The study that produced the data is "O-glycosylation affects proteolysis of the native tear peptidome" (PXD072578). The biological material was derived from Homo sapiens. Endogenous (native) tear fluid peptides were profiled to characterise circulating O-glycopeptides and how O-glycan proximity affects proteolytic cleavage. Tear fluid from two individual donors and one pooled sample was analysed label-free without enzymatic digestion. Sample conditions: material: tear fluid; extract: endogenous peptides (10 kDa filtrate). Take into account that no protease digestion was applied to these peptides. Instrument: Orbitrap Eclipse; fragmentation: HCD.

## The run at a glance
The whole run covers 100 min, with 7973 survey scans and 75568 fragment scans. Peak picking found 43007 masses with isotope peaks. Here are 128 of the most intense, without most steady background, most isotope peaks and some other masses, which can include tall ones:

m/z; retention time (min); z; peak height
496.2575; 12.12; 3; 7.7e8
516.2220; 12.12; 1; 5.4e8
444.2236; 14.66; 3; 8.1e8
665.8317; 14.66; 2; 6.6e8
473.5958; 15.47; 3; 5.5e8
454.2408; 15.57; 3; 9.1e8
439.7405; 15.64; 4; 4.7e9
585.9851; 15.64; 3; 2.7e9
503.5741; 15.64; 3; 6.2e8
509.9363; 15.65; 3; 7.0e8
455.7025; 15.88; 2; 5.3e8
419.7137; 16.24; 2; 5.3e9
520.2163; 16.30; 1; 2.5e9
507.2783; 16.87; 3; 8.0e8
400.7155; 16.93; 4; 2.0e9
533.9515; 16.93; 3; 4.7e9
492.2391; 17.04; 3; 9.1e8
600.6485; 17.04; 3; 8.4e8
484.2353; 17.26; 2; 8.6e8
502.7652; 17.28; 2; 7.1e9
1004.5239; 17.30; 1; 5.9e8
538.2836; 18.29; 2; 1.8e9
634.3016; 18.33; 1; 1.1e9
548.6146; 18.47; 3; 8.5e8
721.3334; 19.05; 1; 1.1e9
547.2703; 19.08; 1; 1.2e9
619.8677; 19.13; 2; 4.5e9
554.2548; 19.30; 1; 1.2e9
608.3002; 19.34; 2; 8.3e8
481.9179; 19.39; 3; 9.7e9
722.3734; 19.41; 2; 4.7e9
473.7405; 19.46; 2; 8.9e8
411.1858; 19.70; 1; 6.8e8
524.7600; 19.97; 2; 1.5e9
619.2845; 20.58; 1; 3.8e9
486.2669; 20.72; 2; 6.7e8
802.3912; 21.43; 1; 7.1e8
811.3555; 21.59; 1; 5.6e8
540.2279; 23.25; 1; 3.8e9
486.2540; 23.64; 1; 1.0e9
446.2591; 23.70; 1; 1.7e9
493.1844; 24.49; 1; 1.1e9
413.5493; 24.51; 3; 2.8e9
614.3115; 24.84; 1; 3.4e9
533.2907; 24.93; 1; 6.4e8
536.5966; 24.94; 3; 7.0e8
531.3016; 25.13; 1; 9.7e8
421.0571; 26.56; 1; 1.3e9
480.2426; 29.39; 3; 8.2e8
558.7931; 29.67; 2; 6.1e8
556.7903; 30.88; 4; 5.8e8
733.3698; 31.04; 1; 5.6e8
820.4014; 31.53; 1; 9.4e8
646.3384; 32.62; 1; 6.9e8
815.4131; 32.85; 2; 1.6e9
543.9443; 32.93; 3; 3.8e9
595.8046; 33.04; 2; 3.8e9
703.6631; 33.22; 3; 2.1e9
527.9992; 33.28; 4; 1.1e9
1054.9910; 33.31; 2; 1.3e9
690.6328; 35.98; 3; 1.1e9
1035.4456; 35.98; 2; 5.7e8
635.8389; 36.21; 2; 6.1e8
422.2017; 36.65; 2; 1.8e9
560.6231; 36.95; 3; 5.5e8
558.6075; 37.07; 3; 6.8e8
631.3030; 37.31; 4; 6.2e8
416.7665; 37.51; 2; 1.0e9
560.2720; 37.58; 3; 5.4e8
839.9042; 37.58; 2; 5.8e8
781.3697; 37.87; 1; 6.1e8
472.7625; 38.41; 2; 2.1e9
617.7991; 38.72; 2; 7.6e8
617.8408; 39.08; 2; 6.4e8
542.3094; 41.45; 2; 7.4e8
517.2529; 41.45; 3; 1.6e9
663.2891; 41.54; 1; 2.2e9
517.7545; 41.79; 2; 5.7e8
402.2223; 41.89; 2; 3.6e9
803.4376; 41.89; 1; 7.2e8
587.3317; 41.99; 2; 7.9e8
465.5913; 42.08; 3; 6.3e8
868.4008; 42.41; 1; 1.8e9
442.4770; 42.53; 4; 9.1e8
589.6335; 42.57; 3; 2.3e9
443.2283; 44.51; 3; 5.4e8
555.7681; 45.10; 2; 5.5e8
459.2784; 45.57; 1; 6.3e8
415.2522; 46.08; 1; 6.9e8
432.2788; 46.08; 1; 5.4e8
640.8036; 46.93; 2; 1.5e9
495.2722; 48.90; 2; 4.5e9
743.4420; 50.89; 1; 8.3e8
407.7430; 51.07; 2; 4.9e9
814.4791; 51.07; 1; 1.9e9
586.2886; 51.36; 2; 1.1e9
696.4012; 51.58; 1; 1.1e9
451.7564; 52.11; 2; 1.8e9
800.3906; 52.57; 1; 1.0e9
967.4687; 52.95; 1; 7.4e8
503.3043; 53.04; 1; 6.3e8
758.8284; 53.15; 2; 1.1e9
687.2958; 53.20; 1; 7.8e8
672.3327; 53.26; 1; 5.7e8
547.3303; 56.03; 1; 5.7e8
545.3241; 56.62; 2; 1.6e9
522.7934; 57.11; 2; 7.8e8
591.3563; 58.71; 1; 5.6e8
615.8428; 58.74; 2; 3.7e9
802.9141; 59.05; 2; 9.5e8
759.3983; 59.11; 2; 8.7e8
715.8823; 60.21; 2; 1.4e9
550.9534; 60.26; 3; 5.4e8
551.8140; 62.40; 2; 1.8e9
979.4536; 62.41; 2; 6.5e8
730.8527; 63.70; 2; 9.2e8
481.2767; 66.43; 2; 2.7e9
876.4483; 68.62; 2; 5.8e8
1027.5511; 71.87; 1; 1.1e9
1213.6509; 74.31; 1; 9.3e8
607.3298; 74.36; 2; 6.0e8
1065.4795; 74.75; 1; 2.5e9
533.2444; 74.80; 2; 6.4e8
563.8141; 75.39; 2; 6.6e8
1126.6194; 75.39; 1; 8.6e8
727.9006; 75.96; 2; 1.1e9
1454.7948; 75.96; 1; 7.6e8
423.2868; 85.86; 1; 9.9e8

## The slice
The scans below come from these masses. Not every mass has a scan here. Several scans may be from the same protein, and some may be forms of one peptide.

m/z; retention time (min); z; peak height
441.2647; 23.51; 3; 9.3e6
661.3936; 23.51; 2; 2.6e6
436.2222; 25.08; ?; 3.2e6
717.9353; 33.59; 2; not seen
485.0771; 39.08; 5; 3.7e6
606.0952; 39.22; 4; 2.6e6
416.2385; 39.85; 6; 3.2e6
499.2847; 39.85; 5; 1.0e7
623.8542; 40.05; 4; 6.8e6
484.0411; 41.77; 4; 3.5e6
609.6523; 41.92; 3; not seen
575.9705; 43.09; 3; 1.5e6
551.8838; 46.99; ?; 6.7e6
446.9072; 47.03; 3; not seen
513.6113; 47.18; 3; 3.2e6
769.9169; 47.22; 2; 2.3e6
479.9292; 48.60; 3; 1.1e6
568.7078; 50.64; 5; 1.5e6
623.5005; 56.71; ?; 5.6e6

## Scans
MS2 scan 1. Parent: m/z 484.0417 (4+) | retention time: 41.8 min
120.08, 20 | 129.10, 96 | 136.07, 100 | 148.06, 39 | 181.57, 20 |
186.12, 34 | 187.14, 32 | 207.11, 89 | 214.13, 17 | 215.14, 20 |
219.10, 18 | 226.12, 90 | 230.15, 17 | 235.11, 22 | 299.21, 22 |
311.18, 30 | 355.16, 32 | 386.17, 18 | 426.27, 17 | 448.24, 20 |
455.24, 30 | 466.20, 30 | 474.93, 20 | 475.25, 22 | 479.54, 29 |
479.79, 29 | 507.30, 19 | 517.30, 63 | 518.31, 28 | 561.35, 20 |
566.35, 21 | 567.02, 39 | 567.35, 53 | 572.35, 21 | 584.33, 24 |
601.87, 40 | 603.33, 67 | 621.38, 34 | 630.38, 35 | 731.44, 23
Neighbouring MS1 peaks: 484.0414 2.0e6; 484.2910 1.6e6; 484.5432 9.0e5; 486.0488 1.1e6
First choice: AYEKRVLITKTLGKIAE
ID confidence: highly likely, 90%
Lower-ranked matches: none in contention
Fragment matches:
mz,ion
136.07,imm Y
148.06,y1
186.12,int(GK)
207.11,a2
219.10,y2
230.15,int(TK)
235.11,b2
299.21,int(LGK)
479.54,precursor-18^4
479.79,precursor-17^4
517.30,y5
567.02,y15^3
567.35,y15^3+i
572.35,b15^3
601.87,b10^2
621.38,y16^3
630.38,y6
731.44,y7

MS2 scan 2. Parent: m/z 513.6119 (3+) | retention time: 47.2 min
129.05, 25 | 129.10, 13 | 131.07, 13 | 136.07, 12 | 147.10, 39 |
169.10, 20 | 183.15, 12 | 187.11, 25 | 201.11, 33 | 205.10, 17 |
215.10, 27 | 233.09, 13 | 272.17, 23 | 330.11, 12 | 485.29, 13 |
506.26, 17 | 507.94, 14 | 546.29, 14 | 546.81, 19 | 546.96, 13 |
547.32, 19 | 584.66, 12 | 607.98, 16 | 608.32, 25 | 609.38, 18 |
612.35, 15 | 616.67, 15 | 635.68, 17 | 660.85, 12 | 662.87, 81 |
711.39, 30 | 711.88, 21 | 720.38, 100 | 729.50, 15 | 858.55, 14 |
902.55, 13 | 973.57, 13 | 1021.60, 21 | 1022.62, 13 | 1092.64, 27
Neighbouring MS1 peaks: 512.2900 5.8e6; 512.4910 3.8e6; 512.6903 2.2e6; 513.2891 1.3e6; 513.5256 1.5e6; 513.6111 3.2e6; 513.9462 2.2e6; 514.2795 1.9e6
First choice: VDTMAYEKRVLIT
ID confidence: almost certain, 99%
Lower-ranked matches: none in contention
Fragment matches:
mz,ion
136.07,imm Y
187.11,a2
205.10,int(TM-28)
215.10,b2
233.09,int(TM)
507.94,precursor-17^3
546.81,y9^2
547.32,y9^2+i
612.35,y10^2
662.87,y11^2
711.39,y12-18^2
711.88,y12-17^2
720.38,y12^2
729.50,y6
858.55,y7
1021.60,y8
1092.64,y9

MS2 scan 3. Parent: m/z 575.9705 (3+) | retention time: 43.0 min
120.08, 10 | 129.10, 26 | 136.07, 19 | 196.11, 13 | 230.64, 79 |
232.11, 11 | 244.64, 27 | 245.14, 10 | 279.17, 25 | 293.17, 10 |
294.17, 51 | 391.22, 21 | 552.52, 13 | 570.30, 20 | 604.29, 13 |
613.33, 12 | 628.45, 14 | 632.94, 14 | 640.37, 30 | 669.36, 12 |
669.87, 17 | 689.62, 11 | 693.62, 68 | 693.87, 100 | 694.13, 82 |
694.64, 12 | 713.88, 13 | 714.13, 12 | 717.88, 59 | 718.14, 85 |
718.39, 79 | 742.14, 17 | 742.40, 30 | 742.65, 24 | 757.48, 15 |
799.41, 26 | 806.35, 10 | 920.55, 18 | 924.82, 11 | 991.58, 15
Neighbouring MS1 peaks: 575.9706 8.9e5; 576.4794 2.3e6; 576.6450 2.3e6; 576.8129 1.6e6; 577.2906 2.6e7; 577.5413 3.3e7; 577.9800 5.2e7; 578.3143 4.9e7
First choice: KC(cam)VDTMAYEKRVLI
ID confidence: highly likely, 90%
Lower-ranked matches: none in contention
Fragment matches:
mz,ion
136.07,imm Y
570.30,precursor-17^3
604.29,b5
628.45,y5
757.48,y6
799.41,y13^2
806.35,b7
920.55,y7
991.58,y8

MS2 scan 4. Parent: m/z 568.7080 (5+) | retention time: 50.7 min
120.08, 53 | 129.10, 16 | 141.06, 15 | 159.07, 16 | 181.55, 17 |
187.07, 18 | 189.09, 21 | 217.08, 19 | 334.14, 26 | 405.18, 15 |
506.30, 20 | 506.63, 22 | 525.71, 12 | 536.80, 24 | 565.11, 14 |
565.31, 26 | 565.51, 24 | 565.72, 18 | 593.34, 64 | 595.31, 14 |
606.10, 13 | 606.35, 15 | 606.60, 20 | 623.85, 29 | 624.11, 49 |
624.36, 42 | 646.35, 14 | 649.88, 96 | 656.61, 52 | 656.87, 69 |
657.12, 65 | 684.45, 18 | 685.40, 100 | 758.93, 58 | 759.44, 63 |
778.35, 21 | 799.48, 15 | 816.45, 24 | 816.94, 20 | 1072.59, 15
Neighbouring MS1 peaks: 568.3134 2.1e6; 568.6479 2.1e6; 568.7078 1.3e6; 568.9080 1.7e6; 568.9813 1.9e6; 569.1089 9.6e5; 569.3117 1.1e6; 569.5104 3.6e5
First choice: DTMAYEKRVLITKTLGKIAEKC(cam)DR
ID confidence: about even, 60%
Lower-ranked matches: none in contention
Fragment matches:
mz,ion
189.09,a2
217.08,b2
565.11,precursor-18^5
565.31,precursor-17^5
565.51,precursor-17^5+i
565.72,precursor-17^5+2i
595.31,y10^2
778.35,y6
816.94,y14^2

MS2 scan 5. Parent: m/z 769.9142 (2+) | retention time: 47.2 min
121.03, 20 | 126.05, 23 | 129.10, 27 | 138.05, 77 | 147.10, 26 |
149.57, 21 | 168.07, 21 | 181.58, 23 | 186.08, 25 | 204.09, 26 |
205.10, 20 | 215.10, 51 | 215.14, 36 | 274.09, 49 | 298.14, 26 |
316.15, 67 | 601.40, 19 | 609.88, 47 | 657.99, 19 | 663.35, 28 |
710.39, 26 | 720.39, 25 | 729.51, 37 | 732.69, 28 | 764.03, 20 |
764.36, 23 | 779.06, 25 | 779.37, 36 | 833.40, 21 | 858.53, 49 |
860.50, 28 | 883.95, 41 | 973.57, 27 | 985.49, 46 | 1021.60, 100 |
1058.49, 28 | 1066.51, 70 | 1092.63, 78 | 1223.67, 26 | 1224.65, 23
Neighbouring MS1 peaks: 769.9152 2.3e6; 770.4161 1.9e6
The same neutral mass as scan 2, in a different charge state and at about the same time. Recurring here: scan 2's b2, y6, y7, y8, y9 and y12^2.
First choice: VDTMAYEKRVLIT
ID confidence: almost certain, 99%
Lower-ranked matches: none in contention
Fragment matches:
mz,ion
215.10,b2
215.14,y2-18
298.14,b3-18
316.15,b3
601.40,y5
710.39,b12^2
720.39,y12^2
729.51,y6
858.53,y7
1021.60,y8
1092.63,y9
1223.67,y10

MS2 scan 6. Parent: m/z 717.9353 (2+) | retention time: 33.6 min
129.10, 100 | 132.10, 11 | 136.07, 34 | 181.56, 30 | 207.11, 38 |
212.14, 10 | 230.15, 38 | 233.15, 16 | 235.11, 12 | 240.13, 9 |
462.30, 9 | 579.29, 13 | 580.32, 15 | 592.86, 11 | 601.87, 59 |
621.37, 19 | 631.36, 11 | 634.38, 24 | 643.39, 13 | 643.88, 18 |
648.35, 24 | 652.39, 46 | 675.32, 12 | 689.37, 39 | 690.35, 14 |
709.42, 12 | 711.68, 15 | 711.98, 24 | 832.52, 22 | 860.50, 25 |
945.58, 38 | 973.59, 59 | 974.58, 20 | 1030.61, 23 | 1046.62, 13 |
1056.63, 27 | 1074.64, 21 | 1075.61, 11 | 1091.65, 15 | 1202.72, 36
Against scan 1, this peptide measures about 498.28 Da lighter. Recurring here: scan 1's b2 and b10^2. Moved by the same mass: that scan's y6 to 132.10 (y1 here).
First choice: AYEKRVLITKTL
ID confidence: almost certain, 99%
Lower-ranked matches: none in contention
Fragment matches:
mz,ion
132.10,y1
136.07,imm Y
207.11,a2
233.15,y2
235.11,b2
462.30,y4
592.86,b10-18^2
601.87,b10^2
643.39,b11-18^2
643.88,b11-17^2
648.35,b5
652.39,b11^2
709.42,precursor-17^2
860.50,b7
973.59,b8
1056.63,b9-18
1074.64,b9
1202.72,b10

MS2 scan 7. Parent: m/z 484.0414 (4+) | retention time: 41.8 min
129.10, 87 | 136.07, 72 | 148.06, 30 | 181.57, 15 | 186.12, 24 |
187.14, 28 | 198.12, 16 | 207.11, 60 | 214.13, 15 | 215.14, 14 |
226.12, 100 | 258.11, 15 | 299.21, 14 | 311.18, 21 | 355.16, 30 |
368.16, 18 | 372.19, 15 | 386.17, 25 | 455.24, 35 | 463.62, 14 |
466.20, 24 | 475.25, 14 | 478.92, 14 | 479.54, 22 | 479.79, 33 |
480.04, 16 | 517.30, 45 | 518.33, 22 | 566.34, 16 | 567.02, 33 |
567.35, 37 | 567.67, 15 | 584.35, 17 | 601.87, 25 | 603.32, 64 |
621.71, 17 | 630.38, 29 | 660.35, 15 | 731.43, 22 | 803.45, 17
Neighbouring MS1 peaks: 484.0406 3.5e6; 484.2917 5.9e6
The same precursor as scan 1 and at about the same time. Recurring here: scan 1's b10^2, y1, y5, y6, y7 and y15^3.
First choice: AYEKRVLITKTLGKIAE
ID confidence: highly likely, 90%
Lower-ranked matches: none in contention
Fragment matches:
mz,ion
136.07,imm Y
148.06,y1
207.11,a2
299.21,int(LGK)
479.54,precursor-18^4
479.79,precursor-17^4
517.30,y5
567.02,y15^3
567.35,y15^3+i
601.87,b10^2
630.38,y6
731.43,y7

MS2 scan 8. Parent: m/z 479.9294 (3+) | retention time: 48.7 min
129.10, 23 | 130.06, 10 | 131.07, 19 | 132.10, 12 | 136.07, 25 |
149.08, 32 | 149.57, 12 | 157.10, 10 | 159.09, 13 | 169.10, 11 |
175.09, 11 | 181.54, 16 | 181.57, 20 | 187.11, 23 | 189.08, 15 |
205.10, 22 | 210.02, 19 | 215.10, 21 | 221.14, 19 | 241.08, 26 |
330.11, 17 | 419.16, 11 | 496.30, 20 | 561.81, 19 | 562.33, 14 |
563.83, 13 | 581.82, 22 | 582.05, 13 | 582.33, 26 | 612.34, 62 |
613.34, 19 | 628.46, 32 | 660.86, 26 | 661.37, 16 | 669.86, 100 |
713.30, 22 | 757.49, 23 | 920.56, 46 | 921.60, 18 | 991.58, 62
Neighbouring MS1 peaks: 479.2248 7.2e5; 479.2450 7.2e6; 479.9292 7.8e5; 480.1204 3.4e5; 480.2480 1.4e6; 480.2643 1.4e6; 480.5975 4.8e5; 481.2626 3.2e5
Relative to scan 5, this peptide measures about 101.05 Da lighter. Recurring here: that scan's b2. Moved by the same mass, divided by the ion's charge: scan 5's y6 to 628.46 (y5 here), y7 to 757.49 (y6 here), y8 to 920.56 (y7 here), y9 to 991.58 (y8 here), y12^2 to 669.86 (y11^2 here).
First choice: VDTMAYEKRVLI
ID confidence: almost certain, 99%
Lower-ranked matches: none in contention
Fragment matches:
mz,ion
132.10,y1
136.07,imm Y
187.11,a2
215.10,b2
419.16,int(DTMA)
496.30,y8^2
561.81,y9^2
612.34,y10^2
628.46,y5
660.86,y11-18^2
669.86,y11^2
757.49,y6
920.56,y7
991.58,y8

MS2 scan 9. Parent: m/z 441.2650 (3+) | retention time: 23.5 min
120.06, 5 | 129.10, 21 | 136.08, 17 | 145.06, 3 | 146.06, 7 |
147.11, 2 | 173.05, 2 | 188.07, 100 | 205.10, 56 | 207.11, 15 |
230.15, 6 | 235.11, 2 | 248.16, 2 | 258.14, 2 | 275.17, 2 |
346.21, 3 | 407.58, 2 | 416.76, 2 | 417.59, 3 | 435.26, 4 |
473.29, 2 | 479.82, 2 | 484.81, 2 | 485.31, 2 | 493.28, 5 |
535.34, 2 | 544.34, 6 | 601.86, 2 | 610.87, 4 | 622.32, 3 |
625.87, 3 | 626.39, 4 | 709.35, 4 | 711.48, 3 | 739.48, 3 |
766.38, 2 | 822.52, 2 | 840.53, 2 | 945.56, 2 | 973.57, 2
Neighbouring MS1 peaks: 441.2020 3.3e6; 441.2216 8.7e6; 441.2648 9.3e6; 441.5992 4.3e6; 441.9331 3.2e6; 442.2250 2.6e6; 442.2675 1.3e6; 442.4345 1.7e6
Against scan 6, the neutral mass is about 113.08 Da lighter. Shared peaks include scan 6's b2, b8 and b10^2. Shifted by that mass: that scan's y2 to 120.06 (y1 here).
First choice: AYEKRVLITKT
ID confidence: almost certain, 98%
Lower-ranked matches: none in contention
Fragment matches:
mz,ion
120.06,y1
136.08,imm Y
207.11,a2
230.15,y2-18
235.11,b2
248.16,y2
417.59,y10^3
435.26,precursor-18^3
479.82,y8^2
535.34,y9-18^2
544.34,y9^2
601.86,b10^2
625.87,y10^2
973.57,b8

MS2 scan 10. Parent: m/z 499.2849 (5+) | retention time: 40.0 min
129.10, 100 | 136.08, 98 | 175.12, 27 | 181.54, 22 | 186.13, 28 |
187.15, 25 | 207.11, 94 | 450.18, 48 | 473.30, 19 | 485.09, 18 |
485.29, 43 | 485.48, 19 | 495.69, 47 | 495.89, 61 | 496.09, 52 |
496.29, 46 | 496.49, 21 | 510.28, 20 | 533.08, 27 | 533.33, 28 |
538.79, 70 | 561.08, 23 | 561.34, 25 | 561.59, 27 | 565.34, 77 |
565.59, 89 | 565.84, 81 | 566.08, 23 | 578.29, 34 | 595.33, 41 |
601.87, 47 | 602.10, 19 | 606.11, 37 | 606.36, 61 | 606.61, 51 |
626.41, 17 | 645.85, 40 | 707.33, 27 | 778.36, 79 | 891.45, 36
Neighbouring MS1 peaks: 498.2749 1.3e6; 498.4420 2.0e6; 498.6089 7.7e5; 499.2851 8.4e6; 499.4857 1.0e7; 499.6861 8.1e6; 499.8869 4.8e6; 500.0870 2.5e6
Against scan 1, the neutral mass is about 559.25 Da heavier. Recurring here: that scan's b10^2. Moved by the same mass: that scan's y1 to 707.33 (y5 here), y2 to 778.36 (y6 here).
First choice: AYEKRVLITKTLGKIAEKC(cam)DR
ID confidence: highly likely, 90%
Lower-ranked matches: none in contention
Fragment matches:
mz,ion
136.08,imm Y
175.12,y1
186.13,int(GK)
207.11,a2
450.18,y3
485.09,y20^5
495.69,precursor-18^5
495.89,precursor-17^5
496.09,precursor-17^5+i
496.29,precursor-17^5+2i
496.49,precursor-17^5+3i
510.28,y8^2
538.79,y9^2
578.29,y4
595.33,y10^2
601.87,b10^2
645.85,y11^2
707.33,y5
778.36,y6
891.45,y7

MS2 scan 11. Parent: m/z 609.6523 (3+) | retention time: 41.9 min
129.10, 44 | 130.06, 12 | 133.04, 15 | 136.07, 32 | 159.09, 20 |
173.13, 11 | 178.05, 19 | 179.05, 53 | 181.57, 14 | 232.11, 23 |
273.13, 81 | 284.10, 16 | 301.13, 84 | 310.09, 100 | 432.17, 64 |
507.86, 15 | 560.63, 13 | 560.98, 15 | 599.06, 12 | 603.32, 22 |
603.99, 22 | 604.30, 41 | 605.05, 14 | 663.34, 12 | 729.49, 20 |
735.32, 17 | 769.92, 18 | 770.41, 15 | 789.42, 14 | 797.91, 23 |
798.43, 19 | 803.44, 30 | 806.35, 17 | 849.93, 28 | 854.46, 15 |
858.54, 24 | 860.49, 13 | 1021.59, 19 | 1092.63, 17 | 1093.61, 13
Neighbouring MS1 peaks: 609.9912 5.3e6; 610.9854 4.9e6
Against scan 3, this peptide measures about 101.05 Da heavier. Recurring here: that scan's b7. Moved by the same mass, divided by the ion's charge: that scan's y5 to 729.49 (y6 here), y6 to 858.54 (y7 here), y7 to 1021.59 (y8 here), y8 to 1092.63 (y9 here), y13^2 to 849.93 (y14^2 here).
First choice: KC(cam)VDTMAYEKRVLIT
ID confidence: almost certain, 99%
Lower-ranked matches: none in contention
Fragment matches:
mz,ion
133.04,imm C(cam)
136.07,imm Y
603.99,precursor-17^3
729.49,y6
735.32,b6
769.92,y13^2
797.91,b13^2
806.35,b7
849.93,y14^2
854.46,b14^2
858.54,y7
1021.59,y8
1092.63,y9

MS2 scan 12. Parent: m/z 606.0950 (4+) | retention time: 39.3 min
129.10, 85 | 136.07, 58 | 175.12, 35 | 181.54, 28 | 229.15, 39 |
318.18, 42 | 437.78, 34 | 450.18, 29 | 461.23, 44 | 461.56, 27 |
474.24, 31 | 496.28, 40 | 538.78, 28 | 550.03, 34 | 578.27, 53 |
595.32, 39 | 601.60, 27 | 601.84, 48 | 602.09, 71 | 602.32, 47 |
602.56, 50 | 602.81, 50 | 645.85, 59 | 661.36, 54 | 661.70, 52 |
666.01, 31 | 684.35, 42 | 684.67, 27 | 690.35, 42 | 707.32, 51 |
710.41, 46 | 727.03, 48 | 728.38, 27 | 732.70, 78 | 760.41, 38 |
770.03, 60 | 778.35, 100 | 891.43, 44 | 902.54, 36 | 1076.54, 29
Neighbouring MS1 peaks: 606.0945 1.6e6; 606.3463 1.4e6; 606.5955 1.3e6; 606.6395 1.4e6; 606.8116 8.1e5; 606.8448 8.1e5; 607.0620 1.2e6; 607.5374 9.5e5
Relative to scan 10, this peptide measures about 71.04 Da lighter. Shared peaks include that scan's y1, y3, y5, y6, y7, y9^2, y10^2 and y11^2.
First choice: YEKRVLITKTLGKIAEKC(cam)DR
ID confidence: almost certain, 99%
Lower-ranked matches: none in contention
Fragment matches:
mz,ion
136.07,imm Y
175.12,y1
450.18,y3
538.78,y9^2
578.27,y4
595.32,y10^2
601.60,precursor-18^4
601.84,precursor-17^4
645.85,y11^2
707.32,y5
760.41,y13^2
778.35,y6
891.43,y7
902.54,b7
1076.54,y9

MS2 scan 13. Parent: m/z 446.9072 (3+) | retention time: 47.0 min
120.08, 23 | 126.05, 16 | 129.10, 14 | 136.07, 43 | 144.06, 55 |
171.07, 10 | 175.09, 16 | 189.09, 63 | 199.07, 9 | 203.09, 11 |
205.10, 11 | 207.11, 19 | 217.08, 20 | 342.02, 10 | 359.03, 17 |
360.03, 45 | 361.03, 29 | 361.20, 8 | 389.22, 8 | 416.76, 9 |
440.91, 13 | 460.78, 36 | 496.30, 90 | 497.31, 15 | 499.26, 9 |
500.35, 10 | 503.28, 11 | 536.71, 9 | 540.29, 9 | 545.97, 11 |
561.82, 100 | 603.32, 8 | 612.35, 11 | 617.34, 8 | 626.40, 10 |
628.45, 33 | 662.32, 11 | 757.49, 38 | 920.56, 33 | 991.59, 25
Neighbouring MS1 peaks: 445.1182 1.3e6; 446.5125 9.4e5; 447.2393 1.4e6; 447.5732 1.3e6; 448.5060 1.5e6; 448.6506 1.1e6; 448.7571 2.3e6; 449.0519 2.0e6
Relative to scan 8, the neutral mass is about 99.07 Da lighter. Recurring here: scan 8's y5, y6, y7, y8, y8^2, y9^2 and y10^2.
First choice: DTMAYEKRVLI
ID confidence: almost certain, 99%
Lower-ranked matches: none in contention
Fragment matches:
mz,ion
136.07,imm Y
175.09,int(MA-28)
189.09,a2
199.07,b2-18
203.09,int(MA)
217.08,b2
440.91,precursor-18^3
460.78,y7^2
496.30,y8^2
500.35,y4
561.82,y9^2
612.35,y10^2
628.45,y5
757.49,y6
920.56,y7
991.59,y8

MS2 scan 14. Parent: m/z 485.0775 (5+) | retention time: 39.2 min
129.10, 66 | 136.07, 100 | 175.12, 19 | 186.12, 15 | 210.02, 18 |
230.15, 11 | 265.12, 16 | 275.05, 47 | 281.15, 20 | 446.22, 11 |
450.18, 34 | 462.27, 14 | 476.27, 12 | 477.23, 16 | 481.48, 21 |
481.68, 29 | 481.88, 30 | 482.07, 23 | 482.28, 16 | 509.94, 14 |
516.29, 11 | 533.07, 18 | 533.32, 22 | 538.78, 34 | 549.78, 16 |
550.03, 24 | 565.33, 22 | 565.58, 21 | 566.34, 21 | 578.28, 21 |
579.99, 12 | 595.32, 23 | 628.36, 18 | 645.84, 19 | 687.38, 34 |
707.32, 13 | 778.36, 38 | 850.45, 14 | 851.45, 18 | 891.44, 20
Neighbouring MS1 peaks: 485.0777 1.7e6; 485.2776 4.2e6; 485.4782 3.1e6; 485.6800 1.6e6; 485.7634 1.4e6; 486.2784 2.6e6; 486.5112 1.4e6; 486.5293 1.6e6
Same neutral mass as scan 12, in a different charge state and at about the same time. Recurring here: scan 12's y3, y4, y5, y6, y7, y9^2, y10^2 and y11^2.
First choice: YEKRVLITKTLGKIAEKC(cam)DR
ID confidence: highly likely, 90%
Lower-ranked matches: none in contention
Fragment matches:
mz,ion
136.07,imm Y
175.12,y1
230.15,int(TK)
265.12,a2
446.22,y7^2
450.18,y3
481.48,precursor-18^5
481.68,precursor-17^5
481.88,precursor-17^5+i
538.78,y9^2
566.34,b9^2
578.28,y4
595.32,y10^2
645.84,y11^2
707.32,y5
778.36,y6
891.44,y7

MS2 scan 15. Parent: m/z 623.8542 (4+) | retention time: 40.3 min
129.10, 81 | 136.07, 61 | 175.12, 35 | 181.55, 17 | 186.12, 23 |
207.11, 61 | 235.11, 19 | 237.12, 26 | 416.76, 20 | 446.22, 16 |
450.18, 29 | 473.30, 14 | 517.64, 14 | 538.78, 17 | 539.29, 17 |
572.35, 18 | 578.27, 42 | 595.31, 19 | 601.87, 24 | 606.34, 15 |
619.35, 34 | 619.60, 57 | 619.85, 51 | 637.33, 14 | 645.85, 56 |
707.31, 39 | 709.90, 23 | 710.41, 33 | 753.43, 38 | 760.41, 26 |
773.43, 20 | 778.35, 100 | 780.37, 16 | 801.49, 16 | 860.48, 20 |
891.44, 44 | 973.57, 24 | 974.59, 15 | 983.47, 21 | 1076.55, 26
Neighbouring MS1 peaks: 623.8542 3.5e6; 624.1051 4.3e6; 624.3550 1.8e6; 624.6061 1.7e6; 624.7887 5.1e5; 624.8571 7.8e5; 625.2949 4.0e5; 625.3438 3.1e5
The same neutral mass as scan 10, in a different charge state and at about the same time. Recurring here: scan 10's y3, y4, y5, y6, y7, y9^2, y10^2 and y11^2.
First choice: AYEKRVLITKTLGKIAEKC(cam)DR
ID confidence: almost certain, 99%
Lower-ranked matches: none in contention
Fragment matches:
mz,ion
136.07,imm Y
175.12,y1
186.12,int(GK)
207.11,a2
235.11,b2
446.22,y7^2
450.18,y3
538.78,y9^2
572.35,b15^3
578.27,y4
595.31,y10^2
601.87,b10^2
619.35,precursor-18^4
619.60,precursor-17^4
619.85,precursor-17^4+i
637.33,y11-17^2
645.85,y11^2
707.31,y5
709.90,y12^2
710.41,y18^3
753.43,y19^3
760.41,y13^2
773.43,b20^3
778.35,y6
801.49,b14^2
860.48,b7
891.44,y7
973.57,b8
1076.55,y9

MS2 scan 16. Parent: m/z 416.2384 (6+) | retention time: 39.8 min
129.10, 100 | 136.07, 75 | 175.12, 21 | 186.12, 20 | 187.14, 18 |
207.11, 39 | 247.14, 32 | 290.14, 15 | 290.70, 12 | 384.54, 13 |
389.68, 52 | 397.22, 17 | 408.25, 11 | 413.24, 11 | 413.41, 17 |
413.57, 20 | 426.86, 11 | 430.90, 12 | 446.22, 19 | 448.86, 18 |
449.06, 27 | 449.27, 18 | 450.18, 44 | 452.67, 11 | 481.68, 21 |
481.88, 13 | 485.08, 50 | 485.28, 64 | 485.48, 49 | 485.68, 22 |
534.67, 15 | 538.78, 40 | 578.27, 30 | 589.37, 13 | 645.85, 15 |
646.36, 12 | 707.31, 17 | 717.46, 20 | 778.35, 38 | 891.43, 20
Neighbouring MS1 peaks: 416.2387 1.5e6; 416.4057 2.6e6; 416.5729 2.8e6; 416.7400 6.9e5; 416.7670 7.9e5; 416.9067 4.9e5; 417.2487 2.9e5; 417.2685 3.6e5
The same neutral mass as scan 15, at another charge. The peaks in common include scan 15's y3, y4, y5, y6, y7, y7^2, y9^2 and y11^2.
First choice: AYEKRVLITKTLGKIAEKC(cam)DR
ID confidence: almost certain, 99%
Lower-ranked matches: none in contention
Fragment matches:
mz,ion
136.07,imm Y
175.12,y1
186.12,int(GK)
207.11,a2
290.14,y2
389.68,y6^2
397.22,y10^3
413.24,precursor-18^6
413.41,precursor-17^6
413.57,precursor-17^6+i
430.90,y11^3
446.22,y7^2
450.18,y3
534.67,b14^3
538.78,y9^2
578.27,y4
645.85,y11^2
707.31,y5
778.35,y6
891.43,y7

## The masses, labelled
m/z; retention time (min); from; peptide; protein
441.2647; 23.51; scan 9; AYEKRVLITKT; SCGB1D1
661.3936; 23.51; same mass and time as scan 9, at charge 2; AYEKRVLITKT; SCGB1D1
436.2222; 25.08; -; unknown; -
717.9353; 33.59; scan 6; AYEKRVLITKTL; SCGB1D1
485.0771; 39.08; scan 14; YEKRVLITKTLGKIAEKC(cam)DR; SCGB1D1
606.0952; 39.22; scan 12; YEKRVLITKTLGKIAEKC(cam)DR; SCGB1D1
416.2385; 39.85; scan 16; AYEKRVLITKTLGKIAEKC(cam)DR; SCGB1D1
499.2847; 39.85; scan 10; AYEKRVLITKTLGKIAEKC(cam)DR; SCGB1D1
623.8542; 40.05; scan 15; AYEKRVLITKTLGKIAEKC(cam)DR; SCGB1D1
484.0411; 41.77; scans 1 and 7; AYEKRVLITKTLGKIAE; SCGB1D1
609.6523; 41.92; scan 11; KC(cam)VDTMAYEKRVLIT; SCGB1D1
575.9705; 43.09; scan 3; KC(cam)VDTMAYEKRVLI; SCGB1D1
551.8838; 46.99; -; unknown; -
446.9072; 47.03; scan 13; DTMAYEKRVLI; SCGB1D1
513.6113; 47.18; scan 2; VDTMAYEKRVLIT; SCGB1D1
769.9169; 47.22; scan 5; VDTMAYEKRVLIT; SCGB1D1
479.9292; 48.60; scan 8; VDTMAYEKRVLI; SCGB1D1
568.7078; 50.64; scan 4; DTMAYEKRVLITKTLGKIAEKC(cam)DR (uncertain); SCGB1D1, if the peptide is right
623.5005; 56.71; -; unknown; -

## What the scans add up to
- Scans 1, 2, 3, 5, 6, 7, 8, 9, 10, 11, 12, 13, 14, 15 and 16: 10 peptides of Secretoglobin family 1D member 1 (SCGB1D1, O95968). These scans cover residues 64-90 of its 90 residues. Scan 4 may belong here too.